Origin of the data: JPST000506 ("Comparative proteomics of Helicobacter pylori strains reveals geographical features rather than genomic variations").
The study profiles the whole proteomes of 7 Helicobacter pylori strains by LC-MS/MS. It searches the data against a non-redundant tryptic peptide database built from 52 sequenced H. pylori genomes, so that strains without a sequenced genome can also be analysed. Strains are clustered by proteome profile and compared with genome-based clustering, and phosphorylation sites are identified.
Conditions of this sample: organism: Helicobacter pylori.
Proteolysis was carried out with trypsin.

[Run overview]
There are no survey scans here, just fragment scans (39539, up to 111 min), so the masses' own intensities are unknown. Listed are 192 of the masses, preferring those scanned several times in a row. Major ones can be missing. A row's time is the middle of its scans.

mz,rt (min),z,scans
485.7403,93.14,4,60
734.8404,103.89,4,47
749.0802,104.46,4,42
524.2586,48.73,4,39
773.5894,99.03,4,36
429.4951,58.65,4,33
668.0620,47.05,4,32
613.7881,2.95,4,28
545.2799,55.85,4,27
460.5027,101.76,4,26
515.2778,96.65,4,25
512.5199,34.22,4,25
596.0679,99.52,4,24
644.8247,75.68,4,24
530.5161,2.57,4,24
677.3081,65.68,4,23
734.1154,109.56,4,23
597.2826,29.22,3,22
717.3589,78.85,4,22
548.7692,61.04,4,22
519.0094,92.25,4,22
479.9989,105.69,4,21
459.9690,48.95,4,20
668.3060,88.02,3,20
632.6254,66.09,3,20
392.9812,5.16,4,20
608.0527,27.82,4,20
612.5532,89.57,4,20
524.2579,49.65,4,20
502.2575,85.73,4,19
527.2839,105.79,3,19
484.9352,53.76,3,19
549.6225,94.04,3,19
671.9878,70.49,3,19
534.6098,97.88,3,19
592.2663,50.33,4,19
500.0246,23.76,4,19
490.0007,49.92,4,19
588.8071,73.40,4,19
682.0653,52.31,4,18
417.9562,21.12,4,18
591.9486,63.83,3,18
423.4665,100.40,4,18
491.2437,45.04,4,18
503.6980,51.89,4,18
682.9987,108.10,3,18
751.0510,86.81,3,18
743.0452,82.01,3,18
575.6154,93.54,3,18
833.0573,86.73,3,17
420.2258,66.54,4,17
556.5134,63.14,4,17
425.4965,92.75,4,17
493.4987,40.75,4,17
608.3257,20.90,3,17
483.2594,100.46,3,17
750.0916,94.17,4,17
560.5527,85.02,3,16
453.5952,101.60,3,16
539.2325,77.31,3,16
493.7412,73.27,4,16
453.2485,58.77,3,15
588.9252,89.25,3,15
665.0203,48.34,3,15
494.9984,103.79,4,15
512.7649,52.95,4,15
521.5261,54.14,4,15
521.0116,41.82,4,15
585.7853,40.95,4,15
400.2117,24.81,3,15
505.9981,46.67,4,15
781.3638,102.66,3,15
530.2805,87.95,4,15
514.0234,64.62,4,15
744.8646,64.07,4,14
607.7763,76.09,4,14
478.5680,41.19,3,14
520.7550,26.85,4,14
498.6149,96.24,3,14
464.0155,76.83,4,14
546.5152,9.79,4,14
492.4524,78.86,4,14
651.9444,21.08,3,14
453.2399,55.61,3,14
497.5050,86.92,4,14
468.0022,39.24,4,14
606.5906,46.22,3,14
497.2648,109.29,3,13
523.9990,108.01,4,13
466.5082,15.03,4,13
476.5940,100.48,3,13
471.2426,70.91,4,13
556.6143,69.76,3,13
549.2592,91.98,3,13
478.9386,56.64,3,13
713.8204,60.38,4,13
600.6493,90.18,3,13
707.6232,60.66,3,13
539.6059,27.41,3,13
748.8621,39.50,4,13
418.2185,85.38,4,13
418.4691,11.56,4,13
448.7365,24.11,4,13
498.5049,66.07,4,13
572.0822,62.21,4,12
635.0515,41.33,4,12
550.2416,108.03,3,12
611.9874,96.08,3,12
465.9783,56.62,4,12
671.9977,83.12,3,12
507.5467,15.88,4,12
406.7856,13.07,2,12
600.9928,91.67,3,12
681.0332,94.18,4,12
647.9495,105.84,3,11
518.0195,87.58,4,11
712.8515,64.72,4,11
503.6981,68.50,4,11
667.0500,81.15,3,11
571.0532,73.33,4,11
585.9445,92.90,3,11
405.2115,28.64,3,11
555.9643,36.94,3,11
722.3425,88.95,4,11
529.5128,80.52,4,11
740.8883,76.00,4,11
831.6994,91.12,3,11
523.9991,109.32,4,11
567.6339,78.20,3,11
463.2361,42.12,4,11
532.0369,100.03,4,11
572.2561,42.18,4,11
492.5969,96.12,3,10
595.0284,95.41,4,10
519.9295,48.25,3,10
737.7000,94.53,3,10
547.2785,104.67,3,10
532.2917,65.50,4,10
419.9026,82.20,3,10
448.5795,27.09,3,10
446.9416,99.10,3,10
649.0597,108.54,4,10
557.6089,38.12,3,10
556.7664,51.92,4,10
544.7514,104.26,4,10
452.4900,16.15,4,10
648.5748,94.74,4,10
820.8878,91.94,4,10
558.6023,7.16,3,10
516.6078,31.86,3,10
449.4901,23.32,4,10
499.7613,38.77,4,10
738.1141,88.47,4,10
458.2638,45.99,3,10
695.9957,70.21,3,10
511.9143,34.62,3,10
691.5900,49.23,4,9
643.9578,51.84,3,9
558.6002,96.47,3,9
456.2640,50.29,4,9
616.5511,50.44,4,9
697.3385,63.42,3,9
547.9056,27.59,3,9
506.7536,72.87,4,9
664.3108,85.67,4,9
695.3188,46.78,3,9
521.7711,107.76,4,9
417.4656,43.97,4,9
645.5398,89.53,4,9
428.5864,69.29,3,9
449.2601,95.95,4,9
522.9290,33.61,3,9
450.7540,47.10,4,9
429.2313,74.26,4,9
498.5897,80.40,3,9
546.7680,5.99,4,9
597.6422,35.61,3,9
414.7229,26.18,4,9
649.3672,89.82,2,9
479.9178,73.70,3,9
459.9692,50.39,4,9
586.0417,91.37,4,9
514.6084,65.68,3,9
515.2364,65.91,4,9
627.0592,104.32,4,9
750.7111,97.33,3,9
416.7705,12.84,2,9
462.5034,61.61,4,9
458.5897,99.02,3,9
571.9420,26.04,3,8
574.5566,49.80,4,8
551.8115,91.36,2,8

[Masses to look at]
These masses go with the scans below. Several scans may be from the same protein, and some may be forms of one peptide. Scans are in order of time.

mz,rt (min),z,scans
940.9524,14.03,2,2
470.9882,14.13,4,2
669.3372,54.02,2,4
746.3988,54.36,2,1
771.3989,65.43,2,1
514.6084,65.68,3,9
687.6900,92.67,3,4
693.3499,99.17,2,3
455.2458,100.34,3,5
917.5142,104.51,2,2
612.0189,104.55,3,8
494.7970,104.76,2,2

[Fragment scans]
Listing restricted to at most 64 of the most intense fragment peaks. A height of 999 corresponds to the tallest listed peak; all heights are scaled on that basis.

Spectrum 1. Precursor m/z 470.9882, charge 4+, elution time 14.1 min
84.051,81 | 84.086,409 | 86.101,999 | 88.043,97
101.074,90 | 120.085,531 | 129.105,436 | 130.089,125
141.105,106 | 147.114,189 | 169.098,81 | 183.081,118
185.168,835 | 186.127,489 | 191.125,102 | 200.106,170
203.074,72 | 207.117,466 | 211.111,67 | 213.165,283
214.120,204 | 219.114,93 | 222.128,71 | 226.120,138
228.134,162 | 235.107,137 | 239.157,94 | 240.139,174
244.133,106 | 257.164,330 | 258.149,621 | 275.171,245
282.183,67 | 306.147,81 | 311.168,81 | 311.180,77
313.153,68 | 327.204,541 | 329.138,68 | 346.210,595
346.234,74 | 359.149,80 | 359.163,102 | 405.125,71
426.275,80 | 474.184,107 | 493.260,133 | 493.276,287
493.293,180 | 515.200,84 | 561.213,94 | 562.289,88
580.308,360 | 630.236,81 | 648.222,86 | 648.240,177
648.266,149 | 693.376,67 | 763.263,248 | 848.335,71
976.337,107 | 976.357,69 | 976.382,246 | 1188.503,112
Best hit: VINVDSSDKDDLSFAQK [almost certain, 99%]
From: a variant or close relative of Neuraminyllactose-binding hemagglutinin (hpaA, Q48264)
Peaks accounted for: 101.074 -> Q immonium, 129.105 -> y1-18, 130.089 -> y1-17, 147.114 -> y1, 185.168 -> a2, 213.165 -> b2, 257.164 -> y2-18, 258.149 -> y2-17, 275.171 -> y2, 306.147 -> SFA internal, 327.204 -> b3, 346.210 -> y3, 405.125 -> DSSD internal, 426.275 -> b4, 474.184 -> DKDD internal, 493.276 -> y4, 562.289 -> y5-18, 580.308 -> y5, 693.376 -> y6, 1188.503 -> b11

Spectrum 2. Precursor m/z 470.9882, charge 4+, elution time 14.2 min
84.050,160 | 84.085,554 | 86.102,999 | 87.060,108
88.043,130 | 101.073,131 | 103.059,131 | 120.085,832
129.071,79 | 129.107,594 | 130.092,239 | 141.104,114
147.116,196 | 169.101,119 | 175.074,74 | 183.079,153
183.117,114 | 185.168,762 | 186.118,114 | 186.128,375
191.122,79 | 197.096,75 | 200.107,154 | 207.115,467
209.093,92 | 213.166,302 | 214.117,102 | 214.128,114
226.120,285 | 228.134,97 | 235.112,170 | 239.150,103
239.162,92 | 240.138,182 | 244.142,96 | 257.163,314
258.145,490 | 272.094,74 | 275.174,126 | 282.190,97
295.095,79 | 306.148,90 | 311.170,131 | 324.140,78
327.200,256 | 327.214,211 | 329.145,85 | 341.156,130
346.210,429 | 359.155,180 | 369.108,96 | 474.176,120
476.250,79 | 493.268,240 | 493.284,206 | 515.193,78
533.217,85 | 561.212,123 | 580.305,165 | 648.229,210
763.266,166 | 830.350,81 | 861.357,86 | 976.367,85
Same precursor as scan 1 and at about the same time. The peaks in common include that scan's b2, b3, y1, y2, y3, y4 and y5.
Best hit: VINVDSSDKDDLSFAQK [highly likely, 90%]
From: a variant or close relative of Neuraminyllactose-binding hemagglutinin (hpaA, Q48264)
Peaks accounted for: 88.043 -> D immonium, 101.073 -> Q immonium, 120.085 -> F immonium, 129.107 -> y1-18, 130.092 -> y1-17, 147.116 -> y1, 185.168 -> a2, 213.166 -> b2, 257.163 -> y2-18, 258.145 -> y2-17, 275.174 -> y2, 306.148 -> SFA internal, 327.200 -> b3, 329.145 -> NVD internal, 346.210 -> y3, 359.155 -> DKD internal, 476.250 -> y4-17, 493.284 -> y4, 580.305 -> y5

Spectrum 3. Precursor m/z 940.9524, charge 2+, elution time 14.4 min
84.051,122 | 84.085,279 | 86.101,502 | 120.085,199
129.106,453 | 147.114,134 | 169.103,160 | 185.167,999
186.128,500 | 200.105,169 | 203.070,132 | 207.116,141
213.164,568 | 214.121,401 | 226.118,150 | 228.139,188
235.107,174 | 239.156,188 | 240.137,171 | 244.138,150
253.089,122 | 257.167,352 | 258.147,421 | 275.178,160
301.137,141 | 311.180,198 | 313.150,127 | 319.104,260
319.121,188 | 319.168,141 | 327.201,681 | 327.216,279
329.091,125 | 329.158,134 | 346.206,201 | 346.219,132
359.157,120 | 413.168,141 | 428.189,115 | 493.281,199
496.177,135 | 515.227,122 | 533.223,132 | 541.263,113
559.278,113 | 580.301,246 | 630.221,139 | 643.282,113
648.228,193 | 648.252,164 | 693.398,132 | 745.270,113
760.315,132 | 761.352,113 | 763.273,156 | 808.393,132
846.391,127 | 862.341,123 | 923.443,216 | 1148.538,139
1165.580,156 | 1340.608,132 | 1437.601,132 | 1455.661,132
Same neutral mass as scan 1, in a different charge state and at about the same time. Shared peaks include scan 1's b2, b3, y1, y2, y3, y4 and y5.
Best hit: VINVDSSDKDDLSFAQK [almost certain, 99%]
From: a variant or close relative of Neuraminyllactose-binding hemagglutinin (hpaA, Q48264)
Peaks accounted for: 147.114 -> y1, 185.167 -> a2, 213.164 -> b2, 258.147 -> y2-17, 275.178 -> y2, 327.201 -> b3, 346.206 -> y3, 359.157 -> DKD internal, 493.281 -> y4, 580.301 -> y5, 693.398 -> y6, 808.393 -> y7, 923.443 -> y8, 1148.538 -> y10-18, 1340.608 -> y12, 1437.601 -> y13-18, 1455.661 -> y13

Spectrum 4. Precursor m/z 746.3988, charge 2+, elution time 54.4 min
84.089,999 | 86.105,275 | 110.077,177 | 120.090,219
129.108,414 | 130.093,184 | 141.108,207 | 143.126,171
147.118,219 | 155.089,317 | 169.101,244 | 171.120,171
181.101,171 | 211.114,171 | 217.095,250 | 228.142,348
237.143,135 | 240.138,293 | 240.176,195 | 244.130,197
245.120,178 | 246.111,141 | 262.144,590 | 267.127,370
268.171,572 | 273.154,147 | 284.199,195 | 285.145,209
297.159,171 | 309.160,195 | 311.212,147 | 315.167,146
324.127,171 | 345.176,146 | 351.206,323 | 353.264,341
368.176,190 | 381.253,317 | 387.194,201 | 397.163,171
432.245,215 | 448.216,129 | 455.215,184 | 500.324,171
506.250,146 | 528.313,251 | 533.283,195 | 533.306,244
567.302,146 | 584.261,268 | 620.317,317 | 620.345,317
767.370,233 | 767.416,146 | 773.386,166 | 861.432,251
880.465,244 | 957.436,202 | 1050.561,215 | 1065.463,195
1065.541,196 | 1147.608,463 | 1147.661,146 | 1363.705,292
Best hit: KSEPGLLFSTGLDK [almost certain, 99%]
From: Neuraminyllactose-binding hemagglutinin (hpaA, Q48264)
Peaks accounted for: 147.118 -> y1, 244.130 -> y2-18, 245.120 -> y2-17, 262.144 -> y2, 345.176 -> b3, 432.245 -> y4, 533.283 -> y5, 620.317 -> y6, 767.416 -> y7, 880.465 -> y8, 1050.561 -> y10, 1147.661 -> y11, 1363.705 -> y13

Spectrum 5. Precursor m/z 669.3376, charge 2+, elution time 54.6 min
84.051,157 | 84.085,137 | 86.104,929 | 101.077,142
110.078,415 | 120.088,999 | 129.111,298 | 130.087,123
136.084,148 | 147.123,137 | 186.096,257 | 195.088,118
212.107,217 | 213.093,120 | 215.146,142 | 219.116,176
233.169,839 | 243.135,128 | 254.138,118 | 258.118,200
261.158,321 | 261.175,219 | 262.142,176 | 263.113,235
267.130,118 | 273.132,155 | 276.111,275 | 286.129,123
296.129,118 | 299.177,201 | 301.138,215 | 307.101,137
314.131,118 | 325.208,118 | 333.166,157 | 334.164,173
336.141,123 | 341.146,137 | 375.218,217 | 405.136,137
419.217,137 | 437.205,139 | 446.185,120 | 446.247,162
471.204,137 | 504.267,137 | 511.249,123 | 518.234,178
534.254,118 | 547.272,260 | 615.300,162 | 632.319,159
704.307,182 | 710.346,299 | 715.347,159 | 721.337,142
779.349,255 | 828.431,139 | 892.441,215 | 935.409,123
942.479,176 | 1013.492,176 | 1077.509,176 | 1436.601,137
Best hit: IFANIM(+15.99)QEIDK [almost certain, 99%]
From: Neuraminyllactose-binding hemagglutinin (hpaA, Q48261)
Peaks accounted for: 130.087 -> y1-17, 233.169 -> a2, 261.158 -> b2, 262.142 -> y2, 375.218 -> y3, 405.136 -> M(+15.99)QE internal, 446.247 -> b4, 504.267 -> y4, 615.300 -> y5-17, 632.319 -> y5, 715.347 -> y6-64, 779.349 -> y6, 828.431 -> y7-64, 892.441 -> y7, 942.479 -> y8-64, 1077.509 -> y9

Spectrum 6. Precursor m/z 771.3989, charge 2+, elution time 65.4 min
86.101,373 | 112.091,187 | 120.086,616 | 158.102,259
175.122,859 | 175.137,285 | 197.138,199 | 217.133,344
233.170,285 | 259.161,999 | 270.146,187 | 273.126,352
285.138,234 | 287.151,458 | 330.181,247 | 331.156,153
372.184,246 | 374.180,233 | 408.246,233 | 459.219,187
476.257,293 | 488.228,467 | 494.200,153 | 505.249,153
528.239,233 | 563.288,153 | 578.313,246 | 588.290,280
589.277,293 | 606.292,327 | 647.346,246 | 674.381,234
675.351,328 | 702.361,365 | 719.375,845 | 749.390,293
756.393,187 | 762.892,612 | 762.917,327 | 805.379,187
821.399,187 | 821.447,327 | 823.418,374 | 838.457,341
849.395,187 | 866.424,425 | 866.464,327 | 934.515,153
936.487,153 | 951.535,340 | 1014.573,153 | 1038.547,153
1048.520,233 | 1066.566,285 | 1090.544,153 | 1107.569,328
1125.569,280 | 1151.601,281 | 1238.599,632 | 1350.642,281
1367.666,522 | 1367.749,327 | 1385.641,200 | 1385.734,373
Best hit: RFSNTLFLSSVDR [almost certain, 99%]
From: Membrane protein insertase YidC (yidC, O25989)
Peaks accounted for: 175.122 -> y1, 273.126 -> y2-17, 287.151 -> b2-17, 330.181 -> y6-17^2+, 372.184 -> y3-17, 374.180 -> b3-17, 459.219 -> y4-17, 476.257 -> y4, 488.228 -> b4-17, 505.249 -> b4, 563.288 -> y5, 588.290 -> b5-18, 589.277 -> b5-17, 606.292 -> b5, 675.351 -> b12-18^2+, 702.361 -> b6-17, 719.375 -> b6, 762.892 -> p-17^2+, 823.418 -> y7, 838.457 -> a7, 849.395 -> b7-17, 866.464 -> b7, 936.487 -> y8, 1048.520 -> b9-18, 1066.566 -> b9, 1151.601 -> y10, 1238.599 -> y11, 1350.642 -> b12-17, 1367.666 -> b12, 1385.734 -> y12

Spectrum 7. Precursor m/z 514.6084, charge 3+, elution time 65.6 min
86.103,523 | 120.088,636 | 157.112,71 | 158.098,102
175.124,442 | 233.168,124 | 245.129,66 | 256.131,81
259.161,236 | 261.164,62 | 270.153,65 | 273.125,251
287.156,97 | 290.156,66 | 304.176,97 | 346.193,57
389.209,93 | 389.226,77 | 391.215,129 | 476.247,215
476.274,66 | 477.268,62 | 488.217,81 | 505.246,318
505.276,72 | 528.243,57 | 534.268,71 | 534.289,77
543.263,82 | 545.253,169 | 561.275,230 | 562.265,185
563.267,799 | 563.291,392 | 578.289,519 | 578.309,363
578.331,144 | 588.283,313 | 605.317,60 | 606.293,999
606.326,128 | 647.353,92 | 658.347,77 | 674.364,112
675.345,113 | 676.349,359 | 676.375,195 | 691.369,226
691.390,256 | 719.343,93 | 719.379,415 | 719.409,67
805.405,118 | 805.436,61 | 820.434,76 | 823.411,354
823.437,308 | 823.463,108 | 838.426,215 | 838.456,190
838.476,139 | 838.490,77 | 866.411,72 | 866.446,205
Same neutral mass as scan 6, in a different charge state and at about the same time. The peaks in common include scan 6's b4, b5, b6, b7, y1, y4 and y7.
Best hit: RFSNTLFLSSVDR [almost certain, 99%]
From: Membrane protein insertase YidC (yidC, O25989)
Peaks accounted for: 158.098 -> y1-17, 175.124 -> y1, 233.168 -> LF-28 internal, 261.164 -> LF internal, 273.125 -> y2-17, 287.156 -> b2-17, 290.156 -> y2, 304.176 -> b2, 389.209 -> y3, 391.215 -> b3, 476.247 -> y4, 488.217 -> b4-17, 505.246 -> b4, 545.253 -> y5-18, 563.267 -> y5, 578.309 -> a5, 588.283 -> b5-18, 606.293 -> b5, 658.347 -> y6-18, 675.345 -> b12-18^2+, 676.375 -> y6, 691.390 -> a6, 719.379 -> b6, 805.436 -> y7-18, 823.437 -> y7, 838.456 -> a7, 866.446 -> b7

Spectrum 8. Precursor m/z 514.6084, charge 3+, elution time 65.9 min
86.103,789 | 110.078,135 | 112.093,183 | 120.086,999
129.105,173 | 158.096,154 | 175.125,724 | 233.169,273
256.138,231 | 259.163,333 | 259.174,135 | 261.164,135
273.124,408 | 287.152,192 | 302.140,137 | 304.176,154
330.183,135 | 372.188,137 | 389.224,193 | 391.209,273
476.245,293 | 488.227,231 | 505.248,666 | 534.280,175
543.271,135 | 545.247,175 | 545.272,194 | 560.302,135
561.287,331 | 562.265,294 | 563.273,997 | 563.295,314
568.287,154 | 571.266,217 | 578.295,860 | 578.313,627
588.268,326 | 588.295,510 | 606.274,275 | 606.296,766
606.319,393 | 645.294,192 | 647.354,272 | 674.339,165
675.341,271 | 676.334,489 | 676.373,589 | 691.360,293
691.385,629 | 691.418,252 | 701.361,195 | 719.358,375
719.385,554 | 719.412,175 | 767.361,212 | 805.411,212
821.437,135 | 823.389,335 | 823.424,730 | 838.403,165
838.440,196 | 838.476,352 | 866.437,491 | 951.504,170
Same precursor as scan 7 and at about the same time. Recurring here: scan 7's b5, b6, b7, y1, y4, y5, y6 and y7.
Best hit: RFSNTLFLSSVDR [almost certain, 99%]
From: Membrane protein insertase YidC (yidC, O25989)
Peaks accounted for: 158.096 -> y1-17, 175.125 -> y1, 261.164 -> LF internal, 273.124 -> y2-17, 287.152 -> b2-17, 304.176 -> b2, 372.188 -> y3-17, 389.224 -> y3, 391.209 -> b3, 476.245 -> y4, 488.227 -> b4-17, 505.248 -> b4, 545.272 -> y5-18, 563.273 -> y5, 568.287 -> b10-18^2+, 578.295 -> a5, 588.295 -> b5-18, 606.296 -> b5, 675.341 -> b12-18^2+, 676.373 -> y6, 691.385 -> a6, 701.361 -> b6-18, 719.385 -> b6, 805.411 -> y7-18, 823.424 -> y7, 866.437 -> b7

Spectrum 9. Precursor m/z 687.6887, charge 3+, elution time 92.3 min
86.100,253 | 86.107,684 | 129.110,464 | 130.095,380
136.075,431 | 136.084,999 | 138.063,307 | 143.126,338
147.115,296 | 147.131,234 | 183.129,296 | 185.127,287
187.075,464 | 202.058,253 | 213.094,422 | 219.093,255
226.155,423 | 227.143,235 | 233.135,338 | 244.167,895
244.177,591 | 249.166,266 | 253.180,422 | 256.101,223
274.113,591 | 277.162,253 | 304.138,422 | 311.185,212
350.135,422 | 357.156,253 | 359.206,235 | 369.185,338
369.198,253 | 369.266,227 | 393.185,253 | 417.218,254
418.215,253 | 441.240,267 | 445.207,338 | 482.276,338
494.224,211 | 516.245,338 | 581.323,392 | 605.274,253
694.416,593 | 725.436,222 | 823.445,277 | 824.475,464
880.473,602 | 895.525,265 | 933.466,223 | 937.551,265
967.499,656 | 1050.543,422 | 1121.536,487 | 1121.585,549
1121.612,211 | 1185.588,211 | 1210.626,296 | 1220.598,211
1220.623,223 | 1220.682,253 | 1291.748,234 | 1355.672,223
Best hit: EGYLAVAM(+15.99)SGEIVLRPDPK [highly likely, 90%]
From: a variant or close relative of Neuraminyllactose-binding hemagglutinin (hpaA, Q48264)
Peaks accounted for: 136.075 -> Y immonium, 147.115 -> y1, 187.075 -> b2, 226.155 -> y2-18, 227.143 -> y2-17, 244.167 -> y2, 350.135 -> b3, 359.206 -> y3, 369.185 -> RPD internal, 369.266 -> VLR internal, 445.207 -> b4-18, 482.276 -> LRPD internal, 516.245 -> b5-18, 725.436 -> y6, 824.475 -> y7, 937.551 -> y8

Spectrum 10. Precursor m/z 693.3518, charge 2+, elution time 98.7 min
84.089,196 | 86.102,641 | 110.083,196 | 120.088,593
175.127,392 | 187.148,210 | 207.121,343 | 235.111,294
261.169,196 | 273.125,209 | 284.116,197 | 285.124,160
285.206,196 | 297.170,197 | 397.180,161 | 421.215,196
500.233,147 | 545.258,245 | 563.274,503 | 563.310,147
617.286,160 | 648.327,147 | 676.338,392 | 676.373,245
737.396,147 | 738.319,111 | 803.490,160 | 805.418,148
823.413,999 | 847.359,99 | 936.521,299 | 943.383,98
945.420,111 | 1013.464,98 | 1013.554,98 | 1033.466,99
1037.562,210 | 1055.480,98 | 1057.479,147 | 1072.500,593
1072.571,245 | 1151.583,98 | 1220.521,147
Best hit: FSNTLFLSSVDR [almost certain, 99%]
From: Membrane protein insertase YidC (yidC, O25989)
Peaks accounted for: 235.111 -> b2, 273.125 -> y2-17, 545.258 -> b5-18, 563.274 -> b5, 676.373 -> y6, 805.418 -> b7-18, 823.413 -> b7, 936.521 -> y8, 1037.562 -> y9, 1151.583 -> y10

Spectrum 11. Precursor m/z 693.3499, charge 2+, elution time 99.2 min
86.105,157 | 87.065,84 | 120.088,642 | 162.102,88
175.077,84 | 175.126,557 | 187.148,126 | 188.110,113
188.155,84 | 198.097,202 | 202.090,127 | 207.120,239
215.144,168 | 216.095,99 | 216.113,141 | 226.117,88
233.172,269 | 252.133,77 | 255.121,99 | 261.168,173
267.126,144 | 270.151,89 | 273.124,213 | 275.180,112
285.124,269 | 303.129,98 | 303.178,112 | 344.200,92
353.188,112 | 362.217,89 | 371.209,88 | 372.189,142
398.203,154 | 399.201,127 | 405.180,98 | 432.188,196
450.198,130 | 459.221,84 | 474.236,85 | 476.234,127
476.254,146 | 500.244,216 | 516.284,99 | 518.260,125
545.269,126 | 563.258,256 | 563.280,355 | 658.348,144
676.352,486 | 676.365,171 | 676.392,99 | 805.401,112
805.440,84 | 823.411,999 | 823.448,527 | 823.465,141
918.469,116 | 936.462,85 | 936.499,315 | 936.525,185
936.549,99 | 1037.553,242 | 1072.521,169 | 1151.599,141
Same precursor as scan 10. Recurring here: that scan's b5, y6, y8, y9 and y10.
Best hit: FSNTLFLSSVDR [almost certain, 99%]
From: Membrane protein insertase YidC (yidC, O25989)
Peaks accounted for: 207.120 -> a2, 273.124 -> y2-17, 285.124 -> SNT-18 internal, 303.129 -> SNT internal, 371.209 -> y3-18, 372.189 -> y3-17, 432.188 -> b4-18, 450.198 -> b4, 459.221 -> y4-17, 476.254 -> y4, 545.269 -> b5-18, 563.280 -> b5, 658.348 -> y6-18, 676.365 -> y6, 805.401 -> y7-18, 805.440 -> b7-18, 823.448 -> b7, 918.469 -> y8-18, 936.525 -> y8, 1037.553 -> y9, 1151.599 -> y10

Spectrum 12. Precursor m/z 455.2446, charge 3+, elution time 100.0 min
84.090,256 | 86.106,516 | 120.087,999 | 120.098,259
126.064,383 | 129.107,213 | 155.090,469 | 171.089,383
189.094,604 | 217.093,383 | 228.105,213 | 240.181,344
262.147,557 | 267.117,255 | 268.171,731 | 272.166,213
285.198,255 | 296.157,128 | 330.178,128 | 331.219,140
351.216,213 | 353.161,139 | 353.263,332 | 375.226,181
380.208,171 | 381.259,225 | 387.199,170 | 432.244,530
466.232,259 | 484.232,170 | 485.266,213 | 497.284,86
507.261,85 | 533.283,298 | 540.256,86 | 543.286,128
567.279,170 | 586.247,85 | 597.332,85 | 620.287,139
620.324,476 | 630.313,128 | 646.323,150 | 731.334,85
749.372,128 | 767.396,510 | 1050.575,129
Relative to scan 4, this peptide measures about 128.07 Da lighter. Recurring here: that scan's y2, y4, y5, y6 and y10.
Best hit: SEPGLLFSTGLDK [almost certain, 99%]
From: Neuraminyllactose-binding hemagglutinin (hpaA, Q48264)
Peaks accounted for: 189.094 -> a2, 262.147 -> y2, 375.226 -> y3, 432.244 -> y4, 466.232 -> b5-18, 484.232 -> b5, 497.284 -> y9^2+, 533.283 -> y5, 597.332 -> b6, 620.324 -> y6, 630.313 -> y12-17^2+, 749.372 -> y7-18, 767.396 -> y7, 1050.575 -> y10

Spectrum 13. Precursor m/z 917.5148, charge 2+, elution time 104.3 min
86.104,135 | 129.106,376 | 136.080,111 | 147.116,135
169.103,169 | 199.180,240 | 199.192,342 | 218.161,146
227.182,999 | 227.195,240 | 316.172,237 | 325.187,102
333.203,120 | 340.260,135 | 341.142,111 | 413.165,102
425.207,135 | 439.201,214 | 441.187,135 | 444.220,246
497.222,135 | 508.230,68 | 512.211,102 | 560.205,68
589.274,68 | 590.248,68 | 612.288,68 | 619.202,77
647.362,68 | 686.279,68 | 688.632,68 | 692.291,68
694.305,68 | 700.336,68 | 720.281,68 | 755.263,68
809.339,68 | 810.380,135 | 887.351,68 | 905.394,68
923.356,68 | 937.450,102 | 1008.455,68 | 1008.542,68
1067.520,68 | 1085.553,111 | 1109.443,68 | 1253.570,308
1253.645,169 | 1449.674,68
Best hit: ILLLKPAFQYSDNIAK [highly likely, 90%]
From: Neuraminyllactose-binding hemagglutinin (hpaA, Q48264)
Peaks accounted for: 129.106 -> y1-18, 136.080 -> Y immonium, 147.116 -> y1, 199.180 -> a2, 218.161 -> y2, 227.182 -> b2, 316.172 -> PAF internal, 340.260 -> b3, 439.201 -> FQY internal, 647.362 -> y6, 1067.520 -> y9-18, 1085.553 -> y9, 1253.645 -> y11

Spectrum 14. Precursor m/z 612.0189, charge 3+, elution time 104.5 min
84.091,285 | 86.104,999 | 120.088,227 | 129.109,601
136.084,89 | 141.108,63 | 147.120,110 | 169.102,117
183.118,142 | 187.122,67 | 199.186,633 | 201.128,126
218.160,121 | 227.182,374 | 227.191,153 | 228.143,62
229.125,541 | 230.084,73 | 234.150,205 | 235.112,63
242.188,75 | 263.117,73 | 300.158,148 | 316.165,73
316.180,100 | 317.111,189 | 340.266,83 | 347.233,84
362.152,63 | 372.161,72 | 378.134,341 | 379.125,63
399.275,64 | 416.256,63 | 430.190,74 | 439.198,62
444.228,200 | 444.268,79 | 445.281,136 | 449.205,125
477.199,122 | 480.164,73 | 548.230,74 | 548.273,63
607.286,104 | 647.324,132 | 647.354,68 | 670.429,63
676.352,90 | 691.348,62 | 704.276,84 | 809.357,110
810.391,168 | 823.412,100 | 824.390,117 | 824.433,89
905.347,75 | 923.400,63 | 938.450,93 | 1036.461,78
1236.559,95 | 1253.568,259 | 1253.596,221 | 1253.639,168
Best hit: ILLLKPAFQYSDNIAK [almost certain, 99%]
From: Neuraminyllactose-binding hemagglutinin (hpaA, Q48264)
Peaks accounted for: 199.186 -> a2, 201.128 -> y2-17, 227.182 -> b2, 316.165 -> PAF internal, 317.111 -> SDN internal, 340.266 -> b3, 430.190 -> SDNI internal, 439.198 -> FQY internal, 445.281 -> y4, 480.164 -> YSDN internal, 607.286 -> PAFQY internal, 647.324 -> y6, 691.348 -> y12^2+, 810.391 -> y7, 938.450 -> y8, 1236.559 -> y11-17, 1253.596 -> y11

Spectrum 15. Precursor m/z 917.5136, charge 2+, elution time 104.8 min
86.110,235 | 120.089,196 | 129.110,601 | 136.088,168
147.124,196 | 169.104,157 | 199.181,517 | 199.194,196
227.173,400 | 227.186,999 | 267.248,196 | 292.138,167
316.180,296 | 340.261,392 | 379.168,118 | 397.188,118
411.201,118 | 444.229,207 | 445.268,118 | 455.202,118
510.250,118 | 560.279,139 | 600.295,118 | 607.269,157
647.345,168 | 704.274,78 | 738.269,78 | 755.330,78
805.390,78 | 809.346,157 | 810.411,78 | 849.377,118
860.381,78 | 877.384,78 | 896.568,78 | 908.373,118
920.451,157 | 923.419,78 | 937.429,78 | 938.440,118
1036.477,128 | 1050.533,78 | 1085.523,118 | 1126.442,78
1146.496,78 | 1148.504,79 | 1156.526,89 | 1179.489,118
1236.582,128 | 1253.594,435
The same neutral mass as scan 14, at another charge and at about the same time. Recurring here: scan 14's b3, y8 and y11.
Best hit: ILLLKPAFQYSDNIAK [almost certain, 99%]
From: Neuraminyllactose-binding hemagglutinin (hpaA, Q48264)
Peaks accounted for: 199.181 -> a2, 227.173 -> b2, 340.261 -> b3, 445.268 -> y4, 560.279 -> y5, 647.345 -> y6, 810.411 -> y7, 896.568 -> b8, 920.451 -> y8-18, 938.440 -> y8, 1085.523 -> y9, 1156.526 -> y10, 1236.582 -> y11-17, 1253.594 -> y11

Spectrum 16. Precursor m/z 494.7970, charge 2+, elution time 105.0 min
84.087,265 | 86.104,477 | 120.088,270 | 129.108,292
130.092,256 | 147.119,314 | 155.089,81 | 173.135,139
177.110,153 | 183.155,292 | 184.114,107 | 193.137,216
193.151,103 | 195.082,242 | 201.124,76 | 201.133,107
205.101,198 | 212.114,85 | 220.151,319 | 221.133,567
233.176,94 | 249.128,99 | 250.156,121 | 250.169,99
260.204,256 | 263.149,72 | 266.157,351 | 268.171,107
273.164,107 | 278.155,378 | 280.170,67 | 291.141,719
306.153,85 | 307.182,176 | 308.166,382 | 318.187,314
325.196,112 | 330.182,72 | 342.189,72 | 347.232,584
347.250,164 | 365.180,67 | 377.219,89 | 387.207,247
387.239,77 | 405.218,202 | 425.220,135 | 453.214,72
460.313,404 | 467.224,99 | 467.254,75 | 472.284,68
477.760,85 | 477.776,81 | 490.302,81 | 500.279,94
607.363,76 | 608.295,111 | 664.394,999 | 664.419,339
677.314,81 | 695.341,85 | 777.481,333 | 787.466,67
Best hit: NPLGFISLK [almost certain, 99%]
From: Membrane protein insertase YidC (yidC, O25989)
Peaks accounted for: 184.114 -> a2, 195.082 -> b2-17, 260.204 -> y2, 268.171 -> PLG internal, 307.182 -> b3-18, 308.166 -> b3-17, 318.187 -> LGF internal, 325.196 -> b3, 347.232 -> y3, 365.180 -> b4-17, 405.218 -> GFIS internal, 460.313 -> y4, 607.363 -> y5, 664.394 -> y6, 777.481 -> y7

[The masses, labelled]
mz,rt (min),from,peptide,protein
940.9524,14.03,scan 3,VINVDSSDKDDLSFAQK,a variant or close relative of hpaA
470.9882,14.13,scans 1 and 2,VINVDSSDKDDLSFAQK,a variant or close relative of hpaA
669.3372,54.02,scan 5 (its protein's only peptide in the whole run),IFANIM(+15.99)QEIDK,hpaA (rests on one peptide)
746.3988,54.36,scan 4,KSEPGLLFSTGLDK,hpaA
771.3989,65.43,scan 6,RFSNTLFLSSVDR,yidC
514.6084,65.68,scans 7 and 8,RFSNTLFLSSVDR,yidC
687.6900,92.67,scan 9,EGYLAVAM(+15.99)SGEIVLRPDPK,a variant or close relative of hpaA
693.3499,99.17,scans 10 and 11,FSNTLFLSSVDR,yidC
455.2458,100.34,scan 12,SEPGLLFSTGLDK,hpaA
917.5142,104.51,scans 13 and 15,ILLLKPAFQYSDNIAK,hpaA
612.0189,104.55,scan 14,ILLLKPAFQYSDNIAK,hpaA
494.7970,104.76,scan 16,NPLGFISLK,yidC

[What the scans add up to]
- Scans 1, 2, 3, 4, 9, 12, 13, 14 and 15: 5 peptides of Neuraminyllactose-binding hemagglutinin (hpaA, Q48264) or of its close relatives.
- Scans 6, 7, 8, 10, 11 and 16: 3 peptides of Membrane protein insertase YidC (yidC, O25989). These scans cover residues 252-264 and 290-298 of its 547 residues.